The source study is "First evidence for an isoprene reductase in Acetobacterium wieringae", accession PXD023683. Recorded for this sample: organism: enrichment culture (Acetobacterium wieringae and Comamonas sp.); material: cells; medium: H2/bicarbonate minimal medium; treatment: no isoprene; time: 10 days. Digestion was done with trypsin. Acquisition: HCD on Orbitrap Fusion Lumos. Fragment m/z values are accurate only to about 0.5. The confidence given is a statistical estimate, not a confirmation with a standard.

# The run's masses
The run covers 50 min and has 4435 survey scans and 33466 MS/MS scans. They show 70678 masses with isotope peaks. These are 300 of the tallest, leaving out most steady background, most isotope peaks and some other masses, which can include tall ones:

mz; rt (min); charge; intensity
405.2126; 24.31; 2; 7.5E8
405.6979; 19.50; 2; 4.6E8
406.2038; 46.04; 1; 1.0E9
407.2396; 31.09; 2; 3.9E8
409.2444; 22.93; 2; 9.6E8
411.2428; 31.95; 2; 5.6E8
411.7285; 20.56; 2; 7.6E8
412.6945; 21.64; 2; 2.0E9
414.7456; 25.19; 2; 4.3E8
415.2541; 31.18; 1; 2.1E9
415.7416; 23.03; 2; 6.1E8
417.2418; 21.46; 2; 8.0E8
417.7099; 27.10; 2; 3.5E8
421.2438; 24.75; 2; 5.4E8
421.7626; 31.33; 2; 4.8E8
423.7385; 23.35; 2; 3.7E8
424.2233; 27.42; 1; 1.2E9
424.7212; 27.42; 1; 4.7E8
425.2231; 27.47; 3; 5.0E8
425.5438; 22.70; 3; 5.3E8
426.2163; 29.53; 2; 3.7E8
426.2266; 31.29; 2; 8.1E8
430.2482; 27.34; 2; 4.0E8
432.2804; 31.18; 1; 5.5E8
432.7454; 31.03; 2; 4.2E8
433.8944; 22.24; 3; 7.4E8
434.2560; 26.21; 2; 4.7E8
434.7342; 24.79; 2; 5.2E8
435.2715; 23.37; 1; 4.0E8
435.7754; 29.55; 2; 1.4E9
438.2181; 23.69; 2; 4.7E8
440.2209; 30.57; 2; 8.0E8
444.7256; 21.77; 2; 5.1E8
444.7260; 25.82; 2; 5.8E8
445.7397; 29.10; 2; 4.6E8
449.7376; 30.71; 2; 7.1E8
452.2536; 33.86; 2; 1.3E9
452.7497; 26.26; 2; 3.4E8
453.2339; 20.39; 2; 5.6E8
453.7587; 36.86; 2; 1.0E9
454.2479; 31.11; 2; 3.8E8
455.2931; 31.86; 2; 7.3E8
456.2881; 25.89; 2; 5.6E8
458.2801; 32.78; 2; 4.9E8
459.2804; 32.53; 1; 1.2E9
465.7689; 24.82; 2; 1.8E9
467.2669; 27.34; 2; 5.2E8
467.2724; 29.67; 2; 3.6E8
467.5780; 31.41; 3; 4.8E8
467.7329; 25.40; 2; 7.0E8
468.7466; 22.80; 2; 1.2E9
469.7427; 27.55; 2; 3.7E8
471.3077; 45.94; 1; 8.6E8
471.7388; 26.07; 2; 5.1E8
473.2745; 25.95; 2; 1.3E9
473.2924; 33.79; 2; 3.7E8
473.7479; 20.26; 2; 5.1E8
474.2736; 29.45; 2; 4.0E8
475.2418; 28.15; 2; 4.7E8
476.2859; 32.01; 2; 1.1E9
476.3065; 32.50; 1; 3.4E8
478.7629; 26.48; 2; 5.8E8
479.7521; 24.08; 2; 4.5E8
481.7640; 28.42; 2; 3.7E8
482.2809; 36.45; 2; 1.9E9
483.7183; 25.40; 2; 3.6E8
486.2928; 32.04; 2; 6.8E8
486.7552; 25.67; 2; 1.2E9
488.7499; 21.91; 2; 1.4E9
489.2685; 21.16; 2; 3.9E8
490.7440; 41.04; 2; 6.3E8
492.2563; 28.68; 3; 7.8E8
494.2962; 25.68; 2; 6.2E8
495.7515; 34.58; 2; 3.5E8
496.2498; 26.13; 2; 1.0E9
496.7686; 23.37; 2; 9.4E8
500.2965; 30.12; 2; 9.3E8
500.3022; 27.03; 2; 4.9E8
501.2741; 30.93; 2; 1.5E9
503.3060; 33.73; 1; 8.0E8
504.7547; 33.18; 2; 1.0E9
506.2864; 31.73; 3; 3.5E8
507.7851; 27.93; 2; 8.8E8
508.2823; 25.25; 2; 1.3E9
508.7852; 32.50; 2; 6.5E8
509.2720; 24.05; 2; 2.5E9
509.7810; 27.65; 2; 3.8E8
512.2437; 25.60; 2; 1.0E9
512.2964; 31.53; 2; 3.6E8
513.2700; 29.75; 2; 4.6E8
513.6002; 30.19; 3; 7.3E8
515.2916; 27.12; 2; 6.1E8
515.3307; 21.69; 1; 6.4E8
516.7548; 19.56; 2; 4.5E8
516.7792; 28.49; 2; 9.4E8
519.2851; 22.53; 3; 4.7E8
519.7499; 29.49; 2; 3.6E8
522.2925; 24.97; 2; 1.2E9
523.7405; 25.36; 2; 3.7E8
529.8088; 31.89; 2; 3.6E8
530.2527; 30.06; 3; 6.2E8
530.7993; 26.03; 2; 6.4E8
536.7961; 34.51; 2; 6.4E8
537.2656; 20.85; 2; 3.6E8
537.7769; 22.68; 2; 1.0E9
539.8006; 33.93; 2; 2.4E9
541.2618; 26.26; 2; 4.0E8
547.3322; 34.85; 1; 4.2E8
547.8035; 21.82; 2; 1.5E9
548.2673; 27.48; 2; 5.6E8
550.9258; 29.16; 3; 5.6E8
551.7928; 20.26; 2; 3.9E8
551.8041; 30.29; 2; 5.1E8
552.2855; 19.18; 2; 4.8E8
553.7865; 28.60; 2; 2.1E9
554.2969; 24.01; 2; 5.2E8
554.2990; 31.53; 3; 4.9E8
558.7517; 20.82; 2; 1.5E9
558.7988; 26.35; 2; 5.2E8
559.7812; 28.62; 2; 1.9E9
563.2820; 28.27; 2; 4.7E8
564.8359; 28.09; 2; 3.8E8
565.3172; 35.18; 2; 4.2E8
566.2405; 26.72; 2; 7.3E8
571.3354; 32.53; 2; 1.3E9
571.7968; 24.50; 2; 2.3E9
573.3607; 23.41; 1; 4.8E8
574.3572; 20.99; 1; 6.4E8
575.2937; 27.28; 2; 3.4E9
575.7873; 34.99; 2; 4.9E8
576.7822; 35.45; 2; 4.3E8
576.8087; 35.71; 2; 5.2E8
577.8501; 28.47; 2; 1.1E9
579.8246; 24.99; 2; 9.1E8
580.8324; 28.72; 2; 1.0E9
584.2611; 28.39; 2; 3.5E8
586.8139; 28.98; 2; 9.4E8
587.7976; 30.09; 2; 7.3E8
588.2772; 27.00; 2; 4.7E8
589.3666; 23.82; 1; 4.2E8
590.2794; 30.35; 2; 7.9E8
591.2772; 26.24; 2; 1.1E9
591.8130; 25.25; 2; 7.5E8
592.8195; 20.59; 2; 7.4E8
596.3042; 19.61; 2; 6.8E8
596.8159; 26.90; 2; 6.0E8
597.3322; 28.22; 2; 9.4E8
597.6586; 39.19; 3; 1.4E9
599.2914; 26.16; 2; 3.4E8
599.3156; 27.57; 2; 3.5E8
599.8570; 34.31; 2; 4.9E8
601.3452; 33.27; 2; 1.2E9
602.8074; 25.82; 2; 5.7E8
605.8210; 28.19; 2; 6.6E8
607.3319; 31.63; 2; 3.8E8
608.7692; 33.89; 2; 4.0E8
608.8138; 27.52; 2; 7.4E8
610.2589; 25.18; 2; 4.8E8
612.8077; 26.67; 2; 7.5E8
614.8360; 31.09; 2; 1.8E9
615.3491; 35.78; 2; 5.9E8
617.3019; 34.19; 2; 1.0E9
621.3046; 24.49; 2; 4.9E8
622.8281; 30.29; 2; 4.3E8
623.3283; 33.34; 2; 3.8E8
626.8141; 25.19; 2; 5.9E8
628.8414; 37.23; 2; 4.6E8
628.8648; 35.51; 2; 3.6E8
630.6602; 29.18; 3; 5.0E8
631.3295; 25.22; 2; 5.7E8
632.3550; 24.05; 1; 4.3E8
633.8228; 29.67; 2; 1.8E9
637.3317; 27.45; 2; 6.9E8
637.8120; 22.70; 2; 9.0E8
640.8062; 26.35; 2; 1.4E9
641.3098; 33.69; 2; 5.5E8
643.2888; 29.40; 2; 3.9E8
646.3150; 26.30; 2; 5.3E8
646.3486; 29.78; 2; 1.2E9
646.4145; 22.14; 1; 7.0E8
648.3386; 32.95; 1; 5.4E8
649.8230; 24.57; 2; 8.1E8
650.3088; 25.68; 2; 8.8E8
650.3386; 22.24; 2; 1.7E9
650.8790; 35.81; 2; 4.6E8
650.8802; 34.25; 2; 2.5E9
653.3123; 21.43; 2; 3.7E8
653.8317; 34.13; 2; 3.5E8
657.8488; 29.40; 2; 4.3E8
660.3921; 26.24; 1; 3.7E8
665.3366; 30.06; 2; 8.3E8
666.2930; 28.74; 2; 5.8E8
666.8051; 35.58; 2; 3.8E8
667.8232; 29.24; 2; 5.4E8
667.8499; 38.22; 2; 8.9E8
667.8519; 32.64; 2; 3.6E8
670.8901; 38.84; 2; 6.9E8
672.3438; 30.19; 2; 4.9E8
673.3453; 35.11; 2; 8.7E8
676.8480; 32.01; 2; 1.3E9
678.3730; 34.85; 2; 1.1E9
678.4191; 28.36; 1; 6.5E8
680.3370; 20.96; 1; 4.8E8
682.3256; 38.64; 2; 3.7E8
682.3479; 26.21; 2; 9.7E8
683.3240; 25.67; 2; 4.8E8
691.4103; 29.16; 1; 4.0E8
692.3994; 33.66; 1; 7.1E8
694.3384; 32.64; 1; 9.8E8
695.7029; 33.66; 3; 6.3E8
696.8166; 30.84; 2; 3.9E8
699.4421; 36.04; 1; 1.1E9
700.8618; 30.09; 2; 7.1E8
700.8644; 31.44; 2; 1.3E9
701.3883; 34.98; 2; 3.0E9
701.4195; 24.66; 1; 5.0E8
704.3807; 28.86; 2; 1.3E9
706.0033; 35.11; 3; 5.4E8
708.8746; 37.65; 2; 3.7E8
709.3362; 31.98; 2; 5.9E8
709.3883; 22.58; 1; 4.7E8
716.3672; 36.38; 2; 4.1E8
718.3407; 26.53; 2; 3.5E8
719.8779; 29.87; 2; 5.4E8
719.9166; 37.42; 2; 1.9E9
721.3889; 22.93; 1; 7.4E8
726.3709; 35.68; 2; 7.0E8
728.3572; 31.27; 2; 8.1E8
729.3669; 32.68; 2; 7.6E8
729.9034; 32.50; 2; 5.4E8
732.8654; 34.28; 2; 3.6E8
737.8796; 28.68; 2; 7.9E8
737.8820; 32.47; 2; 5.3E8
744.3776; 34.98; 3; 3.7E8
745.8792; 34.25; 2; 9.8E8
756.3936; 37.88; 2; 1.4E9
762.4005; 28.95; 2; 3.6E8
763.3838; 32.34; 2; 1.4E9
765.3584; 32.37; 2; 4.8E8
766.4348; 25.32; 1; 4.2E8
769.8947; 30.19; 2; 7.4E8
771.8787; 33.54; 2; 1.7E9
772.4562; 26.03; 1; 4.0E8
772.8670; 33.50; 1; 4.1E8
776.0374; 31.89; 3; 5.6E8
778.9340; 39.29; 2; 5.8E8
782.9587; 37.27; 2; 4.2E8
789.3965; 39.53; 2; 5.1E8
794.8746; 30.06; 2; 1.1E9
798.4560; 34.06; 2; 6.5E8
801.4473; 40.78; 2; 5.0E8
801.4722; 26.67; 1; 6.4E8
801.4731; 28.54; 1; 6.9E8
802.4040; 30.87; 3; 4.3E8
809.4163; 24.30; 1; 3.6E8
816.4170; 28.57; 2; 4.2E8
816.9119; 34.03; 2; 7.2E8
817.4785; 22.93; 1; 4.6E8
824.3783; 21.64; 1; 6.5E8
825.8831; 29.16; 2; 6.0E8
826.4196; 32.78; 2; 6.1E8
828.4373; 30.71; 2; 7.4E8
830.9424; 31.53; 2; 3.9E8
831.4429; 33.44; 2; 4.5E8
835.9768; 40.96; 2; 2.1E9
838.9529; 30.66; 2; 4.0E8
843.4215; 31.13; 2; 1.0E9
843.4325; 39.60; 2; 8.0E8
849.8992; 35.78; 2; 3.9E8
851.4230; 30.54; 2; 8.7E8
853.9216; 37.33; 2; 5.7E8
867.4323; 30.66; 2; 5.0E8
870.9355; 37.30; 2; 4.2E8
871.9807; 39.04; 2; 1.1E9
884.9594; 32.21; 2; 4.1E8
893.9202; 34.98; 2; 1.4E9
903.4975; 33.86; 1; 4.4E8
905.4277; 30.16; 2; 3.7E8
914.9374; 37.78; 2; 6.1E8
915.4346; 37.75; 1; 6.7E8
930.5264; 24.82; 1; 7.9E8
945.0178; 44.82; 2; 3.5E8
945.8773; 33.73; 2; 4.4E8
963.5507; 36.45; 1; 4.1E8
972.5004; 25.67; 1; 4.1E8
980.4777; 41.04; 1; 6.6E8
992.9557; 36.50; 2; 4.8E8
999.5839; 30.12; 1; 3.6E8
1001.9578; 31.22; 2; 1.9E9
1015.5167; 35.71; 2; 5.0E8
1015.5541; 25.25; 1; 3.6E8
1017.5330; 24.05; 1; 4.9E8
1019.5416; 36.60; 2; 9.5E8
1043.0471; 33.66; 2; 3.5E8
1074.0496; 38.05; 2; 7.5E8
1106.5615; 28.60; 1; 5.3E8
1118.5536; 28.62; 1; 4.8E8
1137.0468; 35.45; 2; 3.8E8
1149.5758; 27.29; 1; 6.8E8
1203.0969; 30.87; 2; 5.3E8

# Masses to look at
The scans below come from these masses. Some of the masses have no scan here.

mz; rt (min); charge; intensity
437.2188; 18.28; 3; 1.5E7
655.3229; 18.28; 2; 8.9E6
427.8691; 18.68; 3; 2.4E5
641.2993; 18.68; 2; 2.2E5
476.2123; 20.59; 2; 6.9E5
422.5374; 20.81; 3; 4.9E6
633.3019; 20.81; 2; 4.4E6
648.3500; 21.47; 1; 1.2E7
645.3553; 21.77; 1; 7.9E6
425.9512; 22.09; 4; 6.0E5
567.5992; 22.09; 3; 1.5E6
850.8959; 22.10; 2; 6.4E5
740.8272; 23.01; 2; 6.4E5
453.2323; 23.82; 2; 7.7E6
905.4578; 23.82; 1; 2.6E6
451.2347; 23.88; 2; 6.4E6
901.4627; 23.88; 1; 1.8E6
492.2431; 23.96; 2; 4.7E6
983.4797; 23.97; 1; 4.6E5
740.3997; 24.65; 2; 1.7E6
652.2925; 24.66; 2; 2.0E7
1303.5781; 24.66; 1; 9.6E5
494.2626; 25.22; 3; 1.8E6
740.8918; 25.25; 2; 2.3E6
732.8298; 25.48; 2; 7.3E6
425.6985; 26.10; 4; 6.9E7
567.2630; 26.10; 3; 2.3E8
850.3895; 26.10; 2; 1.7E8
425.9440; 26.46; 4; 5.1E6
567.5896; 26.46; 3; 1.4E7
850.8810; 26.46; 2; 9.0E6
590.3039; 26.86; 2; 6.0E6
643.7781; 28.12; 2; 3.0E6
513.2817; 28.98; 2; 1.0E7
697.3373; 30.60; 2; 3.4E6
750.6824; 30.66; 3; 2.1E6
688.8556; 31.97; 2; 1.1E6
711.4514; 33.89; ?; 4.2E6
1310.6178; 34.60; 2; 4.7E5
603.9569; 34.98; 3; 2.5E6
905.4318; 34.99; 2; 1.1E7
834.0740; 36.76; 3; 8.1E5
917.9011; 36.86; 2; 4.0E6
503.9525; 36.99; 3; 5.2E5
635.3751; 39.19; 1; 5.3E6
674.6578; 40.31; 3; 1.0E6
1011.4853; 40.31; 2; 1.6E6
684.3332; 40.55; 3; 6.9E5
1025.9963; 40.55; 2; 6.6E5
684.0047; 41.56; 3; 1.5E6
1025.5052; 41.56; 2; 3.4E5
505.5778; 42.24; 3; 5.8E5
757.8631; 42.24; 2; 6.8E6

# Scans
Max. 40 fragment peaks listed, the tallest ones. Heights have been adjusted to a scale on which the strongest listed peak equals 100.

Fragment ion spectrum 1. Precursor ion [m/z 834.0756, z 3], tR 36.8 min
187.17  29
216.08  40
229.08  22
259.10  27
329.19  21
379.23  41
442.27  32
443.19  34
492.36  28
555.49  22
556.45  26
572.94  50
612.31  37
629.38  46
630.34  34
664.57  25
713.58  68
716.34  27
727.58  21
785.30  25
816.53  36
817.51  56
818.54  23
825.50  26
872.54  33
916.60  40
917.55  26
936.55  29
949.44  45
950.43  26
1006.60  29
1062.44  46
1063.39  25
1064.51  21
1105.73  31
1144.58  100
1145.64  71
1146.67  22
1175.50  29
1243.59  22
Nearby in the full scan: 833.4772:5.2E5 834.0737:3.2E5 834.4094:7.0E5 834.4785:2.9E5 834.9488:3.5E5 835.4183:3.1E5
Fragment matches:
629.38 → y6
716.34 → y7
817.51 → y8
916.60 → y9
1144.58 → y11
572.94 → y11^2
259.10 → b2
1243.59 → b12
727.58 → b14^2
936.55 → b18^2
329.19 → y3-18
612.31 → y6-17
818.54 → y8 iso1
917.55 → y9 iso1
1145.64 → y11 iso1
Candidate: EEIPSGESATIEIPMVTSPNAEAK
Match confidence: high
Competing matches: none in contention

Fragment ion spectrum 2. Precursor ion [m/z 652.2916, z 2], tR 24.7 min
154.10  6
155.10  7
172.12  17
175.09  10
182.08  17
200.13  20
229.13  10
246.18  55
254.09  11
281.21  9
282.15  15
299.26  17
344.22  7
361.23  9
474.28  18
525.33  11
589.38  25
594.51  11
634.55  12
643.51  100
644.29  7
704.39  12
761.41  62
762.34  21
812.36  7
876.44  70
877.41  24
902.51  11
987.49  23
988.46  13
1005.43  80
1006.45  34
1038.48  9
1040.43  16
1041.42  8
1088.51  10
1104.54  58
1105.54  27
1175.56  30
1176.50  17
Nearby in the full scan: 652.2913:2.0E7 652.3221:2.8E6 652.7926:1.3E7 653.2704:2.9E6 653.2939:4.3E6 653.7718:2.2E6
Fragment matches:
175.09 → y1
246.18 → y2
361.23 → y3
474.28 → y4
589.38 → y5
704.39 → y6
761.41 → y7
876.44 → y8
1005.43 → y9
1104.54 → y10
1175.56 → y11
200.13 → b2
299.26 → b3
229.13 → y2-17
344.22 → y3-17
987.49 → y9-18
182.08 → b2-18
281.21 → b3-18
282.15 → b3-17
525.33 → b5-18
812.36 → b8-18
1040.43 → b10-18
172.12 → a2
643.51 → prec-18^2
762.34 → y7 iso1
877.41 → y8 iso1
1006.45 → y9 iso1
1105.54 → y10 iso1
1176.50 → y11 iso1
Candidate: QAVEDGDDLDAR
Match confidence: very high
Competing matches: none in contention

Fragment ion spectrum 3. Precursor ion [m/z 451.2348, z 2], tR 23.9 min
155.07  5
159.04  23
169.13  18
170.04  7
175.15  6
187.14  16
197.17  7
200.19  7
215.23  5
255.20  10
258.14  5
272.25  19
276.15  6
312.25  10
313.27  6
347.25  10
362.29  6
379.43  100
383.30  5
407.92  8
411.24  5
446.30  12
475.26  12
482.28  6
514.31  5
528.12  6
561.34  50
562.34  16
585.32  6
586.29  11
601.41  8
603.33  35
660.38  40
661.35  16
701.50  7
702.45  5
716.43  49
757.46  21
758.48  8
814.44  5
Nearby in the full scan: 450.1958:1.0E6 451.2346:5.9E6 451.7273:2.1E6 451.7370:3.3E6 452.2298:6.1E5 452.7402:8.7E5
Fragment matches:
276.15 → y2
347.25 → y3
446.30 → y4
561.34 → y5
660.38 → y6
757.46 → y7
379.43 → y7^2
814.44 → y8
407.92 → y8^2
258.14 → y2-18
272.25 → y5-18^2
562.34 → y5 iso1
661.35 → y6 iso1
758.48 → y7 iso1
Candidate: SGPVDVAEK
Match confidence: very high
Competing matches: none in contention

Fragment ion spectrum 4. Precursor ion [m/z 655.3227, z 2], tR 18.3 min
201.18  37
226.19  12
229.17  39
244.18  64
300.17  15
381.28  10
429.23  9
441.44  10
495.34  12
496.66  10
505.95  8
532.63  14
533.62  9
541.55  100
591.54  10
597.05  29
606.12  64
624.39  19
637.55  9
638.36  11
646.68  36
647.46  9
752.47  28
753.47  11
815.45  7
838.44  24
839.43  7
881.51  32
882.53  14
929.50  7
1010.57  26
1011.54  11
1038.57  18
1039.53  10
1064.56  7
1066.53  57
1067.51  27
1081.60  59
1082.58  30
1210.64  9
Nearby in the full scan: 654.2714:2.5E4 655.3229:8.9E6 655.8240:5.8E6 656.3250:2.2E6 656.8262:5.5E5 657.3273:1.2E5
Fragment matches:
244.18 → y2
381.28 → y3
495.34 → y4
624.39 → y5
752.47 → y6
881.51 → y7
441.44 → y7^2
1010.57 → y8
505.95 → y8^2
1081.60 → y9
541.55 → y9^2
1210.64 → y10
606.12 → y10^2
229.17 → b2
300.17 → b3
429.23 → b4
815.45 → b7
929.50 → b8
1066.53 → b9
226.19 → y2-18
1064.56 → y9-17
597.05 → y10-18^2
201.18 → a2
1038.57 → a9
646.68 → prec-18^2
753.47 → y6 iso1
882.53 → y7 iso1
1011.54 → y8 iso1
1067.51 → b9 iso1
1082.58 → y9 iso1
Candidate: VEAEEKENHPK
Match confidence: very high
Competing matches: none in contention

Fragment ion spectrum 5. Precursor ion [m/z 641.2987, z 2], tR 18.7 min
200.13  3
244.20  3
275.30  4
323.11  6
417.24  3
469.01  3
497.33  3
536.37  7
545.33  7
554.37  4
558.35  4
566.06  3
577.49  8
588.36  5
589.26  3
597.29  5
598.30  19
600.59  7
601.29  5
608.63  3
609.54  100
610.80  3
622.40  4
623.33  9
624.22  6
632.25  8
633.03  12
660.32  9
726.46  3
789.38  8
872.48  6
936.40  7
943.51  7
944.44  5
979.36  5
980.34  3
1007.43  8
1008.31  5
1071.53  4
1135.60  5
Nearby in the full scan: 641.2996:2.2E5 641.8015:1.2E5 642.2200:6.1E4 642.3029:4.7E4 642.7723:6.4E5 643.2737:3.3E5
Fragment matches:
275.30 → y2
622.40 → y5
417.24 → b3
545.33 → b5
660.32 → b6
789.38 → b7
936.40 → b8
1007.43 → b9
1135.60 → b10
1008.31 → b9 iso1
Candidate: RMEAGDEM(+15.99)AKK
Match confidence: very high
Competing matches: none in contention

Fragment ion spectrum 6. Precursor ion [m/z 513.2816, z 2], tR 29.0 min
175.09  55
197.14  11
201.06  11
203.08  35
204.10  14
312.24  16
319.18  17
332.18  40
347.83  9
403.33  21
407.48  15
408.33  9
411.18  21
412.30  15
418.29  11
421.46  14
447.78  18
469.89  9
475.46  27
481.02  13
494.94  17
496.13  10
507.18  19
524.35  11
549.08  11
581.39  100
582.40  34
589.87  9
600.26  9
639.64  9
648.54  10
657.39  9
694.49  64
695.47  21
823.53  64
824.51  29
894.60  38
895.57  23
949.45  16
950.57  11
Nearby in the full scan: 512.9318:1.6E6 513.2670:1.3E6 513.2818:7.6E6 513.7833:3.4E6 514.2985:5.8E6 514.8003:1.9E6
Fragment matches:
312.24 → y2
411.18 → y3
524.35 → y4
581.39 → y5
694.49 → y6
347.83 → y6^2
823.53 → y7
894.60 → y8
447.78 → y8^2
203.08 → b2
332.18 → b3
175.09 → a2 or y1
582.40 → y5 iso1
695.47 → y6 iso1
824.51 → y7 iso1
895.57 → y8 iso1
Candidate: MAELGLVHR
Match confidence: very high
Competing matches: none in contention

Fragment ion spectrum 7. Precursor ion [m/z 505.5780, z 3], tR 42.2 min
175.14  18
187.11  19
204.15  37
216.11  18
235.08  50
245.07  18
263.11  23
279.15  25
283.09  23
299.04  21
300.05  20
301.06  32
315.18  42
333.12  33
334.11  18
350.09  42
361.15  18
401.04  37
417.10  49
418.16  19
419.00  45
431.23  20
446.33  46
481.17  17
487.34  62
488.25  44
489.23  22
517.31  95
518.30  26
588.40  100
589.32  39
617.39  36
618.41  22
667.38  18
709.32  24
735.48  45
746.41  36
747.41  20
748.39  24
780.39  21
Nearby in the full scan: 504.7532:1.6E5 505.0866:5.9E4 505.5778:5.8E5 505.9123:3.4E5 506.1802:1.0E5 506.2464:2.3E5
Fragment matches:
204.15 → y2
333.12 → y3
446.33 → y4
517.31 → y5
588.40 → y6
735.48 → y7
279.15 → b2
350.09 → b3
481.17 → b4
709.32 → b6
780.39 → b7
187.11 → y2-17
667.38 → y13-18^2
518.30 → y5 iso1
589.32 → y6 iso1
Candidate: YDAMLDAFAALEGK
Match confidence: very high
Competing matches: none in contention

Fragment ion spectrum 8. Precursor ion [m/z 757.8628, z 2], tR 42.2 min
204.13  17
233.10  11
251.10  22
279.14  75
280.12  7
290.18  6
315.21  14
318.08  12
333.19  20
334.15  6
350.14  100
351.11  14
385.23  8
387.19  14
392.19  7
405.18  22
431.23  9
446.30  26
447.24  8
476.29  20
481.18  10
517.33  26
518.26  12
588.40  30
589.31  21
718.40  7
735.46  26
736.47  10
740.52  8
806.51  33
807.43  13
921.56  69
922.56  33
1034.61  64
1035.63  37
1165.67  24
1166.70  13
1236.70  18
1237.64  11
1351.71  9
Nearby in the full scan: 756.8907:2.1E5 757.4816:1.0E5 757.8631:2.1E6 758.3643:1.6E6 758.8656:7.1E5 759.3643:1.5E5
Same neutral mass as scan 7, at another charge and at about the same time. Recurring here: that scan's b3, b4, y2, y3, y4, y5, y6 and y7.
Fragment matches:
204.13 → y2
333.19 → y3
446.30 → y4
517.33 → y5
588.40 → y6
735.46 → y7
806.51 → y8
921.56 → y9
1034.61 → y10
1165.67 → y11
1236.70 → y12
1351.71 → y13
279.14 → b2
350.14 → b3
481.18 → b4
315.21 → y3-18
718.40 → y7-17
251.10 → a2
351.11 → b3 iso1
447.24 → y4 iso1
518.26 → y5 iso1
736.47 → y7 iso1
807.43 → y8 iso1
922.56 → y9 iso1
1035.63 → y10 iso1
1166.70 → y11 iso1
1237.64 → y12 iso1
Candidate: YDAMLDAFAALEGK
Match confidence: very high
Competing matches: none in contention

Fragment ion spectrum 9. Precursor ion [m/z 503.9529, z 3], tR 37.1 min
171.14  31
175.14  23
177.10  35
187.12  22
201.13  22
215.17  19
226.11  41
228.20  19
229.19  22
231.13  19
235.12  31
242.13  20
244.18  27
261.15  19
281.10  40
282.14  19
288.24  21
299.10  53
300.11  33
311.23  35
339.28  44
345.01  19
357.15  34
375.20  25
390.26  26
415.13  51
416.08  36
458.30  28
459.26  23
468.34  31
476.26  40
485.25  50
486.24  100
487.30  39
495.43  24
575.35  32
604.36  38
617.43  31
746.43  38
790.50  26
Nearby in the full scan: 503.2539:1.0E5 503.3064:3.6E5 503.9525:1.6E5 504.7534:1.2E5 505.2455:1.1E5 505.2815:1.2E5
Fragment matches: none made
Candidate: no confident match

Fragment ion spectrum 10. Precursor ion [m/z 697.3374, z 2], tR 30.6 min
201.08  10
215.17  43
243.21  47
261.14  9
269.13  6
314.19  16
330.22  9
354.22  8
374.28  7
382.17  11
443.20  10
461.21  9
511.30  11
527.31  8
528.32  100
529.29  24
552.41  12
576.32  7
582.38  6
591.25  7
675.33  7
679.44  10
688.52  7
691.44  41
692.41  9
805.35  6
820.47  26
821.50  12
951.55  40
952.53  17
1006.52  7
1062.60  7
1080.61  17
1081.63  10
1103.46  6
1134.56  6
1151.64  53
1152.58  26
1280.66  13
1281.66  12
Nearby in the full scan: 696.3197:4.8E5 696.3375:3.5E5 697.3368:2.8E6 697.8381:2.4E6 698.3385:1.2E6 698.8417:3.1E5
Fragment matches:
374.28 → y3
528.32 → y5
691.44 → y6
820.47 → y7
951.55 → y8
1080.61 → y9
1151.64 → y10
576.32 → y10^2
1280.66 → y11
243.21 → b2
314.19 → b3
443.20 → b4
511.30 → y5-17
1062.60 → y9-18
215.17 → a2
675.33 → a6
688.52 → prec-18^2
529.29 → y5 iso1
692.41 → y6 iso1
821.50 → y7 iso1
952.53 → y8 iso1
1081.63 → y9 iso1
1152.58 → y10 iso1
1281.66 → y11 iso1
Candidate: IEAEMEYPGNIK
Match confidence: very high
Competing matches: none in contention

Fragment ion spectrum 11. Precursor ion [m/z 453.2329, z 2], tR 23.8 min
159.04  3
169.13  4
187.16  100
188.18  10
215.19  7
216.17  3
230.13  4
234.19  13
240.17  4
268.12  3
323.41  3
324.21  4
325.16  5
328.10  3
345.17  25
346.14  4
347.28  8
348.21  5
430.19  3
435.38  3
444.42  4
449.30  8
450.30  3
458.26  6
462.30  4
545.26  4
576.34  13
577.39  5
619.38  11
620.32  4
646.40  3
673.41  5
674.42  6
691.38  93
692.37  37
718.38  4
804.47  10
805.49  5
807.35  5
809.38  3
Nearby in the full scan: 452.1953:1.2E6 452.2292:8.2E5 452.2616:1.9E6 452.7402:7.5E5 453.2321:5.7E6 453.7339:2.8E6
Fragment matches:
234.19 → y2
347.28 → y3
462.30 → y4
576.34 → y5
691.38 → y6
804.47 → y7
215.19 → b2
673.41 → y6-18
674.42 → y6-17
187.16 → a2
577.39 → y5 iso1
692.37 → y6 iso1
805.49 → y7 iso1
Candidate: TIDNDLSK
Match confidence: very high
Competing matches: none in contention

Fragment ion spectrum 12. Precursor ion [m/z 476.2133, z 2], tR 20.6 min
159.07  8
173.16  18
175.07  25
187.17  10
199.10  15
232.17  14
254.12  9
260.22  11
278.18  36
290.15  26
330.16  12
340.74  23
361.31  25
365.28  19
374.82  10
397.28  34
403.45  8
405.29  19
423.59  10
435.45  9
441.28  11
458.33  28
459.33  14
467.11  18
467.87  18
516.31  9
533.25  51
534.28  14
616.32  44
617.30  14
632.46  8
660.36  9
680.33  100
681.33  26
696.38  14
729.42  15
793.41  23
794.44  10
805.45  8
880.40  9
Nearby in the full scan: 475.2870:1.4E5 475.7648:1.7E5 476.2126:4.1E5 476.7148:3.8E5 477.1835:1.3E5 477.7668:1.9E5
Fragment matches:
175.07 → y1
290.15 → y2
405.29 → y3
533.25 → y4
680.33 → y5
340.74 → y5^2
793.41 → y6
397.28 → y6^2
880.40 → y7
159.07 → b2
254.12 → b3-18
467.11 → prec-18^2
534.28 → y4 iso1
681.33 → y5 iso1
794.44 → y6 iso1
Candidate: ASIM(+15.99)QDDR
Match confidence: very high
Competing matches: none in contention

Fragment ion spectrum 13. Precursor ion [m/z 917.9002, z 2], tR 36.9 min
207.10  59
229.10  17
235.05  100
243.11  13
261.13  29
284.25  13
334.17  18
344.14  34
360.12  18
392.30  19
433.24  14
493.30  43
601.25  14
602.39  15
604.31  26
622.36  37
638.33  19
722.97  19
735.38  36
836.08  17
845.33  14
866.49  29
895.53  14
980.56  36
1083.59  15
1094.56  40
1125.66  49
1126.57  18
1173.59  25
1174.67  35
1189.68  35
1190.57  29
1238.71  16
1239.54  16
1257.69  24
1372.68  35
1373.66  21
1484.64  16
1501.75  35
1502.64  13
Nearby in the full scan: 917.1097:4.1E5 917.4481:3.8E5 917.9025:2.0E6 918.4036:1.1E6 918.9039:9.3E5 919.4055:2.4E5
Fragment matches:
261.13 → y2
392.30 → y3
493.30 → y4
622.36 → y5
735.38 → y6
866.49 → y7
980.56 → y8
1094.56 → y9
1257.69 → y10
1372.68 → y11
1501.75 → y12
235.05 → b2
334.17 → b3
604.31 → y5-18
1484.64 → y12-17
207.10 → a2
1373.66 → y11 iso1
1502.64 → y12 iso1
Candidate: SFVEDYNNMIETMNK
Match confidence: very high
Competing matches: none in contention

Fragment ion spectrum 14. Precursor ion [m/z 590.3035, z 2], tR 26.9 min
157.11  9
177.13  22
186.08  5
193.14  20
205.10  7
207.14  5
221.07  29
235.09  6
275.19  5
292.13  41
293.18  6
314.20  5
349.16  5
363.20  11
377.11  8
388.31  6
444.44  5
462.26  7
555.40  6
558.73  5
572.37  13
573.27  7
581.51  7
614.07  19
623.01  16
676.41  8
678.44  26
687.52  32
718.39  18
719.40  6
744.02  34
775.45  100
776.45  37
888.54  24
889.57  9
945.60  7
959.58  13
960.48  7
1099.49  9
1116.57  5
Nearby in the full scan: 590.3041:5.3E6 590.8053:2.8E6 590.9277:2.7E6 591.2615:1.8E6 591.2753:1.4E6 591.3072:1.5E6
Fragment matches:
363.20 → y3
775.45 → y8
888.54 → y9
959.58 → y10
221.07 → b2
292.13 → b3
275.19 → b3-17
193.14 → a2
377.11 → a4
572.37 → y5-18 or b7-18
718.39 → y7 or b8
581.51 → prec-18^2
776.45 → y8 iso1
889.57 → y9 iso1
960.48 → y10 iso1
Candidate: GYAIGGAQVSEK
Match confidence: very high
Competing matches: none in contention

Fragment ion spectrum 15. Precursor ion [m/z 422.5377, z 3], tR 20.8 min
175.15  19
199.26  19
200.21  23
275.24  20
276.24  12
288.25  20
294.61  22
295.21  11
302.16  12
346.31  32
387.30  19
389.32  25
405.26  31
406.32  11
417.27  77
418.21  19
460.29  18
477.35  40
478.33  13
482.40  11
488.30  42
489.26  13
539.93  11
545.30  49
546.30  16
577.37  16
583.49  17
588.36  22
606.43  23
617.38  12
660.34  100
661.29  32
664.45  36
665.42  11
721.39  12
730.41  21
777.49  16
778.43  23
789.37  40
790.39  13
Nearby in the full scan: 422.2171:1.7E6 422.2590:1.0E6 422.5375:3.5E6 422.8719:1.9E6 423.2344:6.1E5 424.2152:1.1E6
Relative to scan 5, this peptide measures about 15.99 Da lighter. Recurring here: that scan's b3, b5, b6, b7 and y2. Shifted by that mass: that scan's y5 to 606.43.
Fragment matches:
275.24 → y2
346.31 → y3
477.35 → y4
606.43 → y5
721.39 → y6
778.43 → y7
288.25 → b2
417.27 → b3
488.30 → b4
545.30 → b5
660.34 → b6
789.37 → b7
588.36 → y5-18
389.32 → a3
460.29 → y4-17 or a4
418.21 → b3 iso1
478.33 → y4 iso1
489.26 → b4 iso1
546.30 → b5 iso1
661.29 → b6 iso1
790.39 → b7 iso1
Candidate: RMEAGDEMAKK
Match confidence: very high
Competing matches: none in contention

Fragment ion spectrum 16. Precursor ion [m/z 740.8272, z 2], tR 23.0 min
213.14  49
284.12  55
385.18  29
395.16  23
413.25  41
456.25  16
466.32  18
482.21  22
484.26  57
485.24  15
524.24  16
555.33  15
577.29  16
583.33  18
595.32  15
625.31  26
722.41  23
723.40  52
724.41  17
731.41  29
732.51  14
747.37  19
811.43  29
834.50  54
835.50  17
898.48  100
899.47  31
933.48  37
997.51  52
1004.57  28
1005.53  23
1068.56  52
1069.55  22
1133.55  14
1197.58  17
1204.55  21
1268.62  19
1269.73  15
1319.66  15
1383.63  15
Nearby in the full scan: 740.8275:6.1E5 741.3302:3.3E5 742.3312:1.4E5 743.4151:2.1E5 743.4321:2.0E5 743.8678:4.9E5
Fragment matches:
524.24 → y4
625.31 → y5
811.43 → y7
898.48 → y8
997.51 → y9
1068.56 → y10
1197.58 → y11
1268.62 → y12
1383.63 → y13
213.14 → b2
284.12 → b3
413.25 → b4
484.26 → b5
583.33 → b6
395.16 → b4-18
466.32 → b5-18
385.18 → a4
456.25 → a5
555.33 → a6
485.24 → b5 iso1
899.47 → y8 iso1
1069.55 → y10 iso1
1269.73 → y12 iso1
Candidate: PDAEAVSGETM(+15.99)TEK
Match confidence: very high
Competing matches: none in contention

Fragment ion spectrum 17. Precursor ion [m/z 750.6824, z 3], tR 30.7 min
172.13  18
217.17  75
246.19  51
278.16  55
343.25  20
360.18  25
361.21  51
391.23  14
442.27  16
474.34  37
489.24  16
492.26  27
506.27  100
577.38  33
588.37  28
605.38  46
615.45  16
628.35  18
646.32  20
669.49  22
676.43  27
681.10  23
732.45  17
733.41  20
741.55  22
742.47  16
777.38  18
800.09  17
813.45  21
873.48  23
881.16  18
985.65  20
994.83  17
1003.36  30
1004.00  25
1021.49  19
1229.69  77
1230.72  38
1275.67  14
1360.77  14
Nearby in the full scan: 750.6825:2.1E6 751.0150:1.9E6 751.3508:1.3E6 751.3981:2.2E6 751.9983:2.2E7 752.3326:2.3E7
Fragment matches:
246.19 → y2
676.43 → y6
813.45 → y7
985.65 → y9
1229.69 → y11
615.45 → y11^2
1360.77 → y12
681.10 → y12^2
800.09 → y14^2
360.18 → b3
1021.49 → b8
588.37 → b15^3
217.17 → a2
1230.72 → y11 iso1
Candidate: MIDYETHMPFTAHTSNQVK
Match confidence: very high
Competing matches: none in contention

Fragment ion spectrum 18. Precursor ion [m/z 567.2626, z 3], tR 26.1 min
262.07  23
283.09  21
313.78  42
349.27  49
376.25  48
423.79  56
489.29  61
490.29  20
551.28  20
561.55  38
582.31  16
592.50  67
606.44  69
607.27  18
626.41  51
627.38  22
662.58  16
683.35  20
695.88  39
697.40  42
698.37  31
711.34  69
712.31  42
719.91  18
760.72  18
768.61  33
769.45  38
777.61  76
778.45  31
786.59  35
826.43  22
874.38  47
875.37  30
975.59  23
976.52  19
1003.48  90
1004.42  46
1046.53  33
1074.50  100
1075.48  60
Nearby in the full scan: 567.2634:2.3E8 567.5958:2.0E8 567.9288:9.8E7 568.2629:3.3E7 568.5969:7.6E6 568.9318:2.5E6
Fragment matches:
262.07 → y2
376.25 → y3
489.29 → y4
626.41 → y5
313.78 → y5^2
697.40 → y6
349.27 → y6^2
826.43 → y7
582.31 → b4
711.34 → b5
874.38 → b6
1003.48 → b7
1074.50 → b8
606.44 → b9^2
719.91 → b11^2
777.61 → b12^2
283.09 → a2
683.35 → a5
561.55 → prec-18^3
490.29 → y4 iso1
627.38 → y5 iso1
875.37 → b6 iso1
1004.42 → b7 iso1
1075.48 → b8 iso1
Candidate: YFRDEYEAHINDK
Match confidence: very high
Competing matches: none in contention

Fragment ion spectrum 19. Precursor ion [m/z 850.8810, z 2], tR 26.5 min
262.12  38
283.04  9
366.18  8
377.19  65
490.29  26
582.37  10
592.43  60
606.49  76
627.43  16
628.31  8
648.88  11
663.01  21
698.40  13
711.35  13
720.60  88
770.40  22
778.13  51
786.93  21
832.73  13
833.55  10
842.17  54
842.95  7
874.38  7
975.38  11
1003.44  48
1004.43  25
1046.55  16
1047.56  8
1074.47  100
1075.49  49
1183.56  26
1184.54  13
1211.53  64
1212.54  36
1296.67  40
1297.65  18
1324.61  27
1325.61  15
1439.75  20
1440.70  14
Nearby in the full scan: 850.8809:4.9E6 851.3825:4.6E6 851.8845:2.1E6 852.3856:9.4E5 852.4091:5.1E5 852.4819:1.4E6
Relative to scan 18, this peptide measures about 0.98 Da heavier. Shared peaks include scan 18's b4, b5, b6, b7, b8, b9^2 and y2.
Fragment matches:
262.12 → y2
377.19 → y3
490.29 → y4
627.43 → y5
698.40 → y6
582.37 → b4
711.35 → b5
874.38 → b6
1003.44 → b7
1074.47 → b8
1211.53 → b9
606.49 → b9^2
1324.61 → b10
663.01 → b10^2
1439.75 → b11
720.60 → b11^2
778.13 → b12^2
283.04 → a2
1183.56 → a9
842.17 → prec-18^2
628.31 → y5 iso1
1004.43 → b7 iso1
1075.49 → b8 iso1
1212.54 → b9 iso1
1325.61 → b10 iso1
1440.70 → b11 iso1
Candidate: YFRDEYEAHIN(+0.98)DK
Match confidence: very high
Competing matches: none in contention

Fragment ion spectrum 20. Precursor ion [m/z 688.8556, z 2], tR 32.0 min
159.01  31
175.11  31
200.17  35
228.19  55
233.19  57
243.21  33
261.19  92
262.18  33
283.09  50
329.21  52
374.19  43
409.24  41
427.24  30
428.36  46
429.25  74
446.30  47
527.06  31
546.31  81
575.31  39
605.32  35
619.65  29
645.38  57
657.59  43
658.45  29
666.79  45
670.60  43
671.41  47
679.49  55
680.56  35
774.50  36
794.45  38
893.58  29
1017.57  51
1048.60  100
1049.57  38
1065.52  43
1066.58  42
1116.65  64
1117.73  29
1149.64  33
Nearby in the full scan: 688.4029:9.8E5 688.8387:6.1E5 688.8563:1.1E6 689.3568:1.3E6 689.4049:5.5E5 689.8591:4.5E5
Fragment matches:
374.19 → y3
546.31 → y5
774.50 → y7
1017.57 → y9
1116.65 → y10
261.19 → b2
233.19 → a2
1117.73 → y10 iso1
Candidate: IFVNEDIGN(+0.98)NIK
Match confidence: high
Competing matches: IFVN(+0.98)EDIGNNIK [very low]
The site of the modification is ambiguous.

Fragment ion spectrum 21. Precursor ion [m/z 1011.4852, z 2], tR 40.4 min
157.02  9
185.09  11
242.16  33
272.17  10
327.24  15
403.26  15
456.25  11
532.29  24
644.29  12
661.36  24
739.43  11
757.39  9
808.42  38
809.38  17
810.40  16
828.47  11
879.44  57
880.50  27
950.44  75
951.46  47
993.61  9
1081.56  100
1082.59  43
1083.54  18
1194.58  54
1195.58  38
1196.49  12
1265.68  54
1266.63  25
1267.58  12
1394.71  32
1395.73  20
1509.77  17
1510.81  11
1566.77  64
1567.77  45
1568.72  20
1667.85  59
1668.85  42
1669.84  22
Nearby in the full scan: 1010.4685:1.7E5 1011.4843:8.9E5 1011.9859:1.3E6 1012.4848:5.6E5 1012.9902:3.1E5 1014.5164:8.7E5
Fragment matches:
403.26 → y3
532.29 → y4
661.36 → y5
808.42 → y6
879.44 → y7
950.44 → y8
1081.56 → y9
1194.58 → y10
1265.68 → y11
1394.71 → y12
1509.77 → y13
1566.77 → y14
1667.85 → y15
185.09 → b2
242.16 → b3
456.25 → b5
757.39 → b8
828.47 → b9
272.17 → y2-17
644.29 → y5-17
739.43 → b8-18
327.24 → a4
809.38 → y6 iso1
880.50 → y7 iso1
951.46 → y8 iso1
1082.59 → y9 iso1
1195.58 → y10 iso1
1266.63 → y11 iso1
1395.73 → y12 iso1
1510.81 → y13 iso1
1567.77 → y14 iso1
1668.85 → y15 iso1
Candidate: ALGLTGDEALMAAFEENNR
Match confidence: very high
Competing matches: none in contention

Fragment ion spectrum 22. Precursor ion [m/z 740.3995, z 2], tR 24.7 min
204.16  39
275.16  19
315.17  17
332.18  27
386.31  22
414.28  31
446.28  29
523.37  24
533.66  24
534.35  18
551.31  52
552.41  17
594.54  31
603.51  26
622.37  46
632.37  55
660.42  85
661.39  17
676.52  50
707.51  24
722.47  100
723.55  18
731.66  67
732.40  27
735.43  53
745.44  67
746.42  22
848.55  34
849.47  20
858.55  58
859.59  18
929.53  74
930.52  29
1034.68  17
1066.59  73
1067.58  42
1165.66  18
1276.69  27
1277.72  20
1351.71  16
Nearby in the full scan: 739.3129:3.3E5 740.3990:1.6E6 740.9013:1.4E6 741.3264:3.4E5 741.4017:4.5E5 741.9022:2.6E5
Fragment matches:
204.16 → y2
275.16 → y3
332.18 → y4
446.28 → y5
632.37 → y7
745.44 → y8
858.55 → y9
929.53 → y10
1066.59 → y11
1165.66 → y12
1351.71 → y14
676.52 → y14^2
315.17 → b3
414.28 → b4
551.31 → b5
622.37 → b6
735.43 → b7
848.55 → b8
1034.68 → b10
603.51 → b12^2
1276.69 → b13
534.35 → b5-17
386.31 → a4
523.37 → a5
731.66 → prec-18^2
552.41 → b5 iso1
746.42 → y8 iso1
849.47 → b8 iso1
859.59 → y9 iso1
930.52 → y10 iso1
1067.58 → y11 iso1
Candidate: KGEVHAILGENGAGK
Match confidence: very high
Competing matches: none in contention

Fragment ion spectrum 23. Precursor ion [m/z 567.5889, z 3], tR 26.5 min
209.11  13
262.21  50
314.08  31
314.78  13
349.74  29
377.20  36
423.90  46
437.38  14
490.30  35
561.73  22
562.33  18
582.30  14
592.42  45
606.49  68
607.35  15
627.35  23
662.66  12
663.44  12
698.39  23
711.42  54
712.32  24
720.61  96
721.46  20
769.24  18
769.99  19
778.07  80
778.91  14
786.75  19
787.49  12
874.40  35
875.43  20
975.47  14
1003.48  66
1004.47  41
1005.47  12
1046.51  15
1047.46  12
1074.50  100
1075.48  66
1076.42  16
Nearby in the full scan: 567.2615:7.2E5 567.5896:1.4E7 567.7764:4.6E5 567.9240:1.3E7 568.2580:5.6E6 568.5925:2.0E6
The same neutral mass as scan 19, in a different charge state and at about the same time. Shared peaks include that scan's b10^2, b11^2, b12^2, y2, y3, y4, y5 and y6.
Fragment matches:
262.21 → y2
377.20 → y3
490.30 → y4
627.35 → y5
698.39 → y6
349.74 → y6^2
582.30 → b4
711.42 → b5
874.40 → b6
1003.48 → b7
1074.50 → b8
606.49 → b9^2
662.66 → b10^2
720.61 → b11^2
778.07 → b12^2
561.73 → prec-18^3
712.32 → b5 iso1
875.43 → b6 iso1
1004.47 → b7 iso1
1075.48 → b8 iso1
Candidate: YFRDEYEAHIN(+0.98)DK
Match confidence: very high
Competing matches: none in contention

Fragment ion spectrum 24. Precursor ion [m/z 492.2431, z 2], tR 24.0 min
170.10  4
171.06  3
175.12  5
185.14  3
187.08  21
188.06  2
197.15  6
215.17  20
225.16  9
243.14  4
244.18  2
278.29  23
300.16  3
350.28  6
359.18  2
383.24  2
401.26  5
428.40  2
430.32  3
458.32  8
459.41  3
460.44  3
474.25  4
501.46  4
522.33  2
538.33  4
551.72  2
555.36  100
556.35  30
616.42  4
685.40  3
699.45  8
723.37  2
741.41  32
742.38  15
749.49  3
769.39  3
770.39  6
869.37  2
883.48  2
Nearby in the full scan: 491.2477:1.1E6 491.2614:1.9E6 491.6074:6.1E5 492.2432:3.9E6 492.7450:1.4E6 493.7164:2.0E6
Fragment matches:
175.12 → y1
401.26 → y3
458.32 → y4
555.36 → y5
278.29 → y5^2
741.41 → y7
243.14 → b2
300.16 → b3
383.24 → y3-18
538.33 → y5-17
723.37 → y7-18
225.16 → b2-18
215.17 → a2
459.41 → y4 iso1
556.35 → y5 iso1
742.38 → y7 iso1
Candidate: ELGEPGPER
Match confidence: very high
Competing matches: none in contention

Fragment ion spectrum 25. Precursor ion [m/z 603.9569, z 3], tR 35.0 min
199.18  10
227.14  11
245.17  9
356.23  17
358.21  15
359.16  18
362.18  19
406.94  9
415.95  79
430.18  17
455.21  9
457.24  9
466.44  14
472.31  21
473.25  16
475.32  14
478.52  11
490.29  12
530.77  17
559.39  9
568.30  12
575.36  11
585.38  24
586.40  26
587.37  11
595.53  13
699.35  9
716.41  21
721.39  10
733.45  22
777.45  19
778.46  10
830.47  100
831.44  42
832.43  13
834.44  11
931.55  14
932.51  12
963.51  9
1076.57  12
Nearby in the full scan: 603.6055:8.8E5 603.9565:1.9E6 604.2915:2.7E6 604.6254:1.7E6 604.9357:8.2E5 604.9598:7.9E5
Fragment matches:
362.18 → y3
475.32 → y4
733.45 → y6
830.47 → y7
415.95 → y7^2
931.55 → y8
466.44 → y8^2
490.29 → b4
586.40 → y5-18
406.94 → y7-18^2
1076.57 → y9-18
472.31 → b4-18
585.38 → b5-18
699.35 → b6-17
963.51 → b8-17
575.36 → a5
831.44 → y7 iso1
Candidate: MNDELLYTPEEISQK
Match confidence: very high
Competing matches: none in contention

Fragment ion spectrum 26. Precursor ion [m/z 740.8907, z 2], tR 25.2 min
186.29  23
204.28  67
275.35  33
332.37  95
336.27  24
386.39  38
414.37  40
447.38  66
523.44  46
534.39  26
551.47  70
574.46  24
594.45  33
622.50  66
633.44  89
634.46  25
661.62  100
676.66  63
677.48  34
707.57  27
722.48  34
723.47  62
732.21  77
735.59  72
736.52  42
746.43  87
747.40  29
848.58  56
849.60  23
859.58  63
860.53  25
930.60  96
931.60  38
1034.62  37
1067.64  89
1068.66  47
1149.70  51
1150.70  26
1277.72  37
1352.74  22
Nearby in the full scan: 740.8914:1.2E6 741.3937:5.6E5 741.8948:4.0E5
Against scan 22, this peptide measures about 0.98 Da heavier. The peaks in common include scan 22's b5, b6, b7, b8, b10, y2, y3 and y4.
Fragment matches:
204.28 → y2
275.35 → y3
332.37 → y4
447.38 → y5
633.44 → y7
746.43 → y8
859.58 → y9
930.60 → y10
1067.64 → y11
1352.74 → y14
186.29 → b2
414.37 → b4
551.47 → b5
622.50 → b6
735.59 → b7
848.58 → b8
1034.62 → b10
1149.70 → b11
1277.72 → b13
534.39 → b5-17
386.39 → a4
523.44 → a5
594.45 → a6
707.57 → a7
732.21 → prec-18^2
634.46 → y7 iso1
736.52 → b7 iso1
747.40 → y8 iso1
849.60 → b8 iso1
860.53 → y9 iso1
931.60 → y10 iso1
1068.66 → y11 iso1
1150.70 → b11 iso1
Candidate: KGEVHAILGEN(+0.98)GAGK
Match confidence: very high
Competing matches: none in contention

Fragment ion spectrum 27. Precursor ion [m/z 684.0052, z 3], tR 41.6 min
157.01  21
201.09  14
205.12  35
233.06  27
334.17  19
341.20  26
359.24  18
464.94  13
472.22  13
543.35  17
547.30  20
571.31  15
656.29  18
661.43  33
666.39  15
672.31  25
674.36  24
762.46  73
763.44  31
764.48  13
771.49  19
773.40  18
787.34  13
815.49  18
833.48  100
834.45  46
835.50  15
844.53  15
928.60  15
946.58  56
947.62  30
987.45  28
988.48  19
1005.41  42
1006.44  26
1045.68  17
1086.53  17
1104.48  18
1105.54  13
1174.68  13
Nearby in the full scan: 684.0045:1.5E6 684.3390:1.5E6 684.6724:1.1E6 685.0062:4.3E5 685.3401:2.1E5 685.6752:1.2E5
Fragment matches:
359.24 → y3
547.30 → y5
661.43 → y6
762.46 → y7
833.48 → y8
946.58 → y9
1045.68 → y10
1174.68 → y11
233.06 → b2
334.17 → b3
674.36 → b6
1005.41 → b9
1104.48 → b10
341.20 → y3-18
472.22 → y4-18
815.49 → y8-18
464.94 → y9-18^2
656.29 → b6-18
787.34 → b7-18
987.45 → b9-18
1086.53 → b10-18
205.12 → a2
763.44 → y7 iso1
834.45 → y8 iso1
947.62 → y9 iso1
988.48 → b9-18 iso1
1006.44 → b9 iso1
1105.54 → b10 iso1
Candidate: TMTPDQMAEVLATNGMLVK
Match confidence: very high
Competing matches: none in contention

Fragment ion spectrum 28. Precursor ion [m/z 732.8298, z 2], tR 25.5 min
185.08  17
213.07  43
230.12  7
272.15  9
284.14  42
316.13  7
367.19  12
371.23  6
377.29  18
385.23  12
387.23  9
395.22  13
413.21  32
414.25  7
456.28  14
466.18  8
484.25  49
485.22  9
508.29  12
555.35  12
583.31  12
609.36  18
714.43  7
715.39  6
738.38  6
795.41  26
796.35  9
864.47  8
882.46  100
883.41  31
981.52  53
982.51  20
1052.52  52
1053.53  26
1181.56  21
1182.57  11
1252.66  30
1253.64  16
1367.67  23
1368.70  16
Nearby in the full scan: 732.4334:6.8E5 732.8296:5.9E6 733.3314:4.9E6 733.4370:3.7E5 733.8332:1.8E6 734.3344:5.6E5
Compared with scan 16, the neutral mass is about 15.99 Da lighter. Shared peaks include that scan's b2, b3, b4, b5 and b6. Shifted by that mass: scan 16's y4 to 508.29, y5 to 609.36, y7 to 795.41, y8 to 882.46, y9 to 981.52.
Fragment matches:
377.29 → y3
508.29 → y4
609.36 → y5
738.38 → y6
795.41 → y7
882.46 → y8
981.52 → y9
1052.52 → y10
1181.56 → y11
1252.66 → y12
1367.67 → y13
213.07 → b2
284.14 → b3
413.21 → b4
484.25 → b5
583.31 → b6
864.47 → y8-18
395.22 → b4-18
466.18 → b5-18
185.08 → a2
385.23 → a4
456.28 → a5
555.35 → a6
414.25 → b4 iso1
485.22 → b5 iso1
796.35 → y7 iso1
883.41 → y8 iso1
982.51 → y9 iso1
1053.53 → y10 iso1
1182.57 → y11 iso1
1253.64 → y12 iso1
1368.70 → y13 iso1
Candidate: PDAEAVSGETMTEK
Match confidence: very high
Competing matches: none in contention

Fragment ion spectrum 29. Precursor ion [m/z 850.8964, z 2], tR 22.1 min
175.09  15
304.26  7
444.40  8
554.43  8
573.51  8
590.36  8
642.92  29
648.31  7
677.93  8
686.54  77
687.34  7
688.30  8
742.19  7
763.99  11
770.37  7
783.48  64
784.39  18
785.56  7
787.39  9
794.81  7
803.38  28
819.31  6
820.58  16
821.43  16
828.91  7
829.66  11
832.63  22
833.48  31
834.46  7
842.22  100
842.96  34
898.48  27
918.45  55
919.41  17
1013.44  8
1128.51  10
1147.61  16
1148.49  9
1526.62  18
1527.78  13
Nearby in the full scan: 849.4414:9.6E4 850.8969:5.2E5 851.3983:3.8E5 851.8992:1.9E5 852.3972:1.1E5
Fragment matches:
175.09 → y1
304.26 → y2
554.43 → y4
783.48 → y7
898.48 → y8
1013.44 → y9
1128.51 → y10
686.54 → y12^2
794.81 → y14^2
573.51 → b5
688.30 → b6
803.38 → b7
918.45 → b8
1147.61 → b11
1526.62 → b14
763.99 → b14^2
642.92 → y11^2 or b12^2
842.22 → prec-18^2
784.39 → y7 iso1
919.41 → b8 iso1
1148.49 → b11 iso1
1527.78 → b14 iso1
Candidate: LSESRDDDTGAHIER
Match confidence: very high
Competing matches: none in contention

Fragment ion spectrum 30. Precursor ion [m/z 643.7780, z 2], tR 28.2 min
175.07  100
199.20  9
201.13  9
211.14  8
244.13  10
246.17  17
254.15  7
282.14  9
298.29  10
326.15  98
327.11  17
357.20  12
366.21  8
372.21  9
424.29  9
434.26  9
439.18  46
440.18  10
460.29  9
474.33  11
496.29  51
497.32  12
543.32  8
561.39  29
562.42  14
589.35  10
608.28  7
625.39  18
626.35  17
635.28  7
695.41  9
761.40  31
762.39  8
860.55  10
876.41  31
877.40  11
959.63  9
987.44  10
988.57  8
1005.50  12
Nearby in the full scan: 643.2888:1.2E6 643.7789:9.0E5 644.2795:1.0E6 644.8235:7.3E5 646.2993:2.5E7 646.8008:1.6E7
Against scan 2, this peptide measures about 17.03 Da lighter. Recurring here: scan 2's y1, y2, y4, y5, y7, y8 and y9. Moved by the same mass: scan 2's b3 to 282.14.
Fragment matches:
175.07 → y1
246.17 → y2
474.33 → y4
589.35 → y5
761.40 → y7
876.41 → y8
439.18 → y8^2
1005.50 → y9
282.14 → b3
372.21 → y7-18^2
987.44 → y9-18
254.15 → a3
762.39 → y7 iso1
877.40 → y8 iso1
Candidate: (-17.03)-QAVEDGDDLDAR
Match confidence: very high
Competing matches: none in contention

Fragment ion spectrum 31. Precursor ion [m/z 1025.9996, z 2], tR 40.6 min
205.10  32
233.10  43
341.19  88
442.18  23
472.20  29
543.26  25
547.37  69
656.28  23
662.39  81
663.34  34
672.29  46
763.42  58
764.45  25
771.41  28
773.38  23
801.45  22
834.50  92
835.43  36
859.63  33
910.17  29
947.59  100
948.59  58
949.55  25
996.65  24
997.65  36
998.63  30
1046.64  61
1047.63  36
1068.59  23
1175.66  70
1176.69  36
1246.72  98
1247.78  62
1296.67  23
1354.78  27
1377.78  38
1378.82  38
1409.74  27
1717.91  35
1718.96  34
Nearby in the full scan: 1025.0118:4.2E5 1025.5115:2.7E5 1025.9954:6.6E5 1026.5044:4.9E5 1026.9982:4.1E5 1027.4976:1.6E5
Fragment matches:
547.37 → y5
662.39 → y6
763.42 → y7
834.50 → y8
947.59 → y9
1046.64 → y10
1175.66 → y11
1246.72 → y12
1377.78 → y13
1717.91 → y16
859.63 → y16^2
910.17 → y17^2
233.10 → b2
472.20 → y4-18
656.28 → b6-18
205.10 → a2
663.34 → y6 iso1
764.45 → y7 iso1
835.43 → y8 iso1
948.59 → y9 iso1
1047.63 → y10 iso1
1176.69 → y11 iso1
1247.78 → y12 iso1
1378.82 → y13 iso1
1718.96 → y16 iso1
Candidate: TMTPDQMAEVLATN(+0.98)GMLVK
Match confidence: very high
Competing matches: none in contention

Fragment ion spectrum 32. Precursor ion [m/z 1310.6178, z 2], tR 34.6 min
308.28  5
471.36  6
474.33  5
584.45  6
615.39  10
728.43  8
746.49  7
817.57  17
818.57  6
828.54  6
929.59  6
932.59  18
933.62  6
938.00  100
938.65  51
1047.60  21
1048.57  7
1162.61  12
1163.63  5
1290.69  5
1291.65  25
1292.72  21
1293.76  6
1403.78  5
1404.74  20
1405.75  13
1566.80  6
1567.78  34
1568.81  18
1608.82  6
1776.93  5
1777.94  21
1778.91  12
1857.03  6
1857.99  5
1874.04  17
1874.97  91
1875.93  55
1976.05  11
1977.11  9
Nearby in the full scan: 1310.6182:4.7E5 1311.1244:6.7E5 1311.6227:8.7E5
Fragment matches:
474.33 → y4
817.57 → y7
932.59 → y8
1047.60 → y9
1162.61 → y10
1291.65 → y11
1404.74 → y12
1567.78 → y13
1777.94 → y15
1874.97 → y16
938.00 → y16^2
1976.05 → y17
746.49 → b7
1857.03 → y16-18
728.43 → b7-18
818.57 → y7 iso1
933.62 → y8 iso1
1048.57 → y9 iso1
1163.63 → y10 iso1
1292.72 → y11 iso1
1405.75 → y12 iso1
1568.81 → y13 iso1
1778.91 → y15 iso1
1875.93 → y16 iso1
1977.11 → y17 iso1
Candidate: ILDSSETPPIYIEDN(+0.98)DQTNEAVR
Match confidence: high
Competing matches: ILDSSETPPIYIEDNDQTN(+0.98)EAVR [very low]
The site of the modification is ambiguous.

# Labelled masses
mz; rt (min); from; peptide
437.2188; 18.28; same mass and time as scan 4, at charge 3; VEAEEKENHPK
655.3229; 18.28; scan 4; VEAEEKENHPK
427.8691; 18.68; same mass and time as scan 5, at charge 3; RMEAGDEM(+15.99)AKK
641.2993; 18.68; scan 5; RMEAGDEM(+15.99)AKK
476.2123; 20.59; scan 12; ASIM(+15.99)QDDR
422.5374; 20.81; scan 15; RMEAGDEMAKK
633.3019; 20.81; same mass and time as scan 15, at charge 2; RMEAGDEMAKK
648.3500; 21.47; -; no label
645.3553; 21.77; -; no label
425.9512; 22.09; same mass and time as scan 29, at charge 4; LSESRDDDTGAHIER
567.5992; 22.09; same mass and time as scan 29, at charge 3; LSESRDDDTGAHIER
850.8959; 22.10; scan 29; LSESRDDDTGAHIER
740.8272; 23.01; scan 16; PDAEAVSGETM(+15.99)TEK
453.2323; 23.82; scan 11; TIDNDLSK
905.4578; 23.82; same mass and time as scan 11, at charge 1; TIDNDLSK
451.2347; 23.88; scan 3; SGPVDVAEK
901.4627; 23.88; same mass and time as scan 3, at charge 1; SGPVDVAEK
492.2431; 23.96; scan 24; ELGEPGPER
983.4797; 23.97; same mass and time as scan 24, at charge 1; ELGEPGPER
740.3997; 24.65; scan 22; KGEVHAILGENGAGK
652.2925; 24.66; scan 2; QAVEDGDDLDAR
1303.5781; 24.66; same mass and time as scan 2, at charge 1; QAVEDGDDLDAR
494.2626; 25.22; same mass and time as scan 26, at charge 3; KGEVHAILGEN(+0.98)GAGK
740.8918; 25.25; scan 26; KGEVHAILGEN(+0.98)GAGK
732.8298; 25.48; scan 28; PDAEAVSGETMTEK
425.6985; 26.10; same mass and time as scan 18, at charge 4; YFRDEYEAHINDK
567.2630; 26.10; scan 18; YFRDEYEAHINDK
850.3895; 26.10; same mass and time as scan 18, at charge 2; YFRDEYEAHINDK
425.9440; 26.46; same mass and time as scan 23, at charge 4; YFRDEYEAHIN(+0.98)DK
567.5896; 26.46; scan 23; YFRDEYEAHIN(+0.98)DK
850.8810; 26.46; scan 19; YFRDEYEAHIN(+0.98)DK
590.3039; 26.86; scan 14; GYAIGGAQVSEK
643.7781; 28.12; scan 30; (-17.03)-QAVEDGDDLDAR
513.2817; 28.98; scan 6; MAELGLVHR
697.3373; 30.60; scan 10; IEAEMEYPGNIK
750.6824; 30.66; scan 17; MIDYETHMPFTAHTSNQVK
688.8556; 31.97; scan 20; IFVNEDIGN(+0.98)NIK (site uncertain)
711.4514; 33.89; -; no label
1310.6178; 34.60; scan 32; ILDSSETPPIYIEDN(+0.98)DQTNEAVR (site uncertain)
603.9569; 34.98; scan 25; MNDELLYTPEEISQK
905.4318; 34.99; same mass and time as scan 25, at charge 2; MNDELLYTPEEISQK
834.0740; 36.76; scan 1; EEIPSGESATIEIPMVTSPNAEAK
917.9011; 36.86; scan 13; SFVEDYNNMIETMNK
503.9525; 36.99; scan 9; no label
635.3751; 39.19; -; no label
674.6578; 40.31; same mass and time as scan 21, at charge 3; ALGLTGDEALMAAFEENNR
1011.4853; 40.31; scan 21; ALGLTGDEALMAAFEENNR
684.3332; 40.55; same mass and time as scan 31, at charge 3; TMTPDQMAEVLATN(+0.98)GMLVK
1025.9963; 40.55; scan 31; TMTPDQMAEVLATN(+0.98)GMLVK
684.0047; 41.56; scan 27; TMTPDQMAEVLATNGMLVK
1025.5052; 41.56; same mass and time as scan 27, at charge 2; TMTPDQMAEVLATNGMLVK
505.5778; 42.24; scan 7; YDAMLDAFAALEGK
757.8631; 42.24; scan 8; YDAMLDAFAALEGK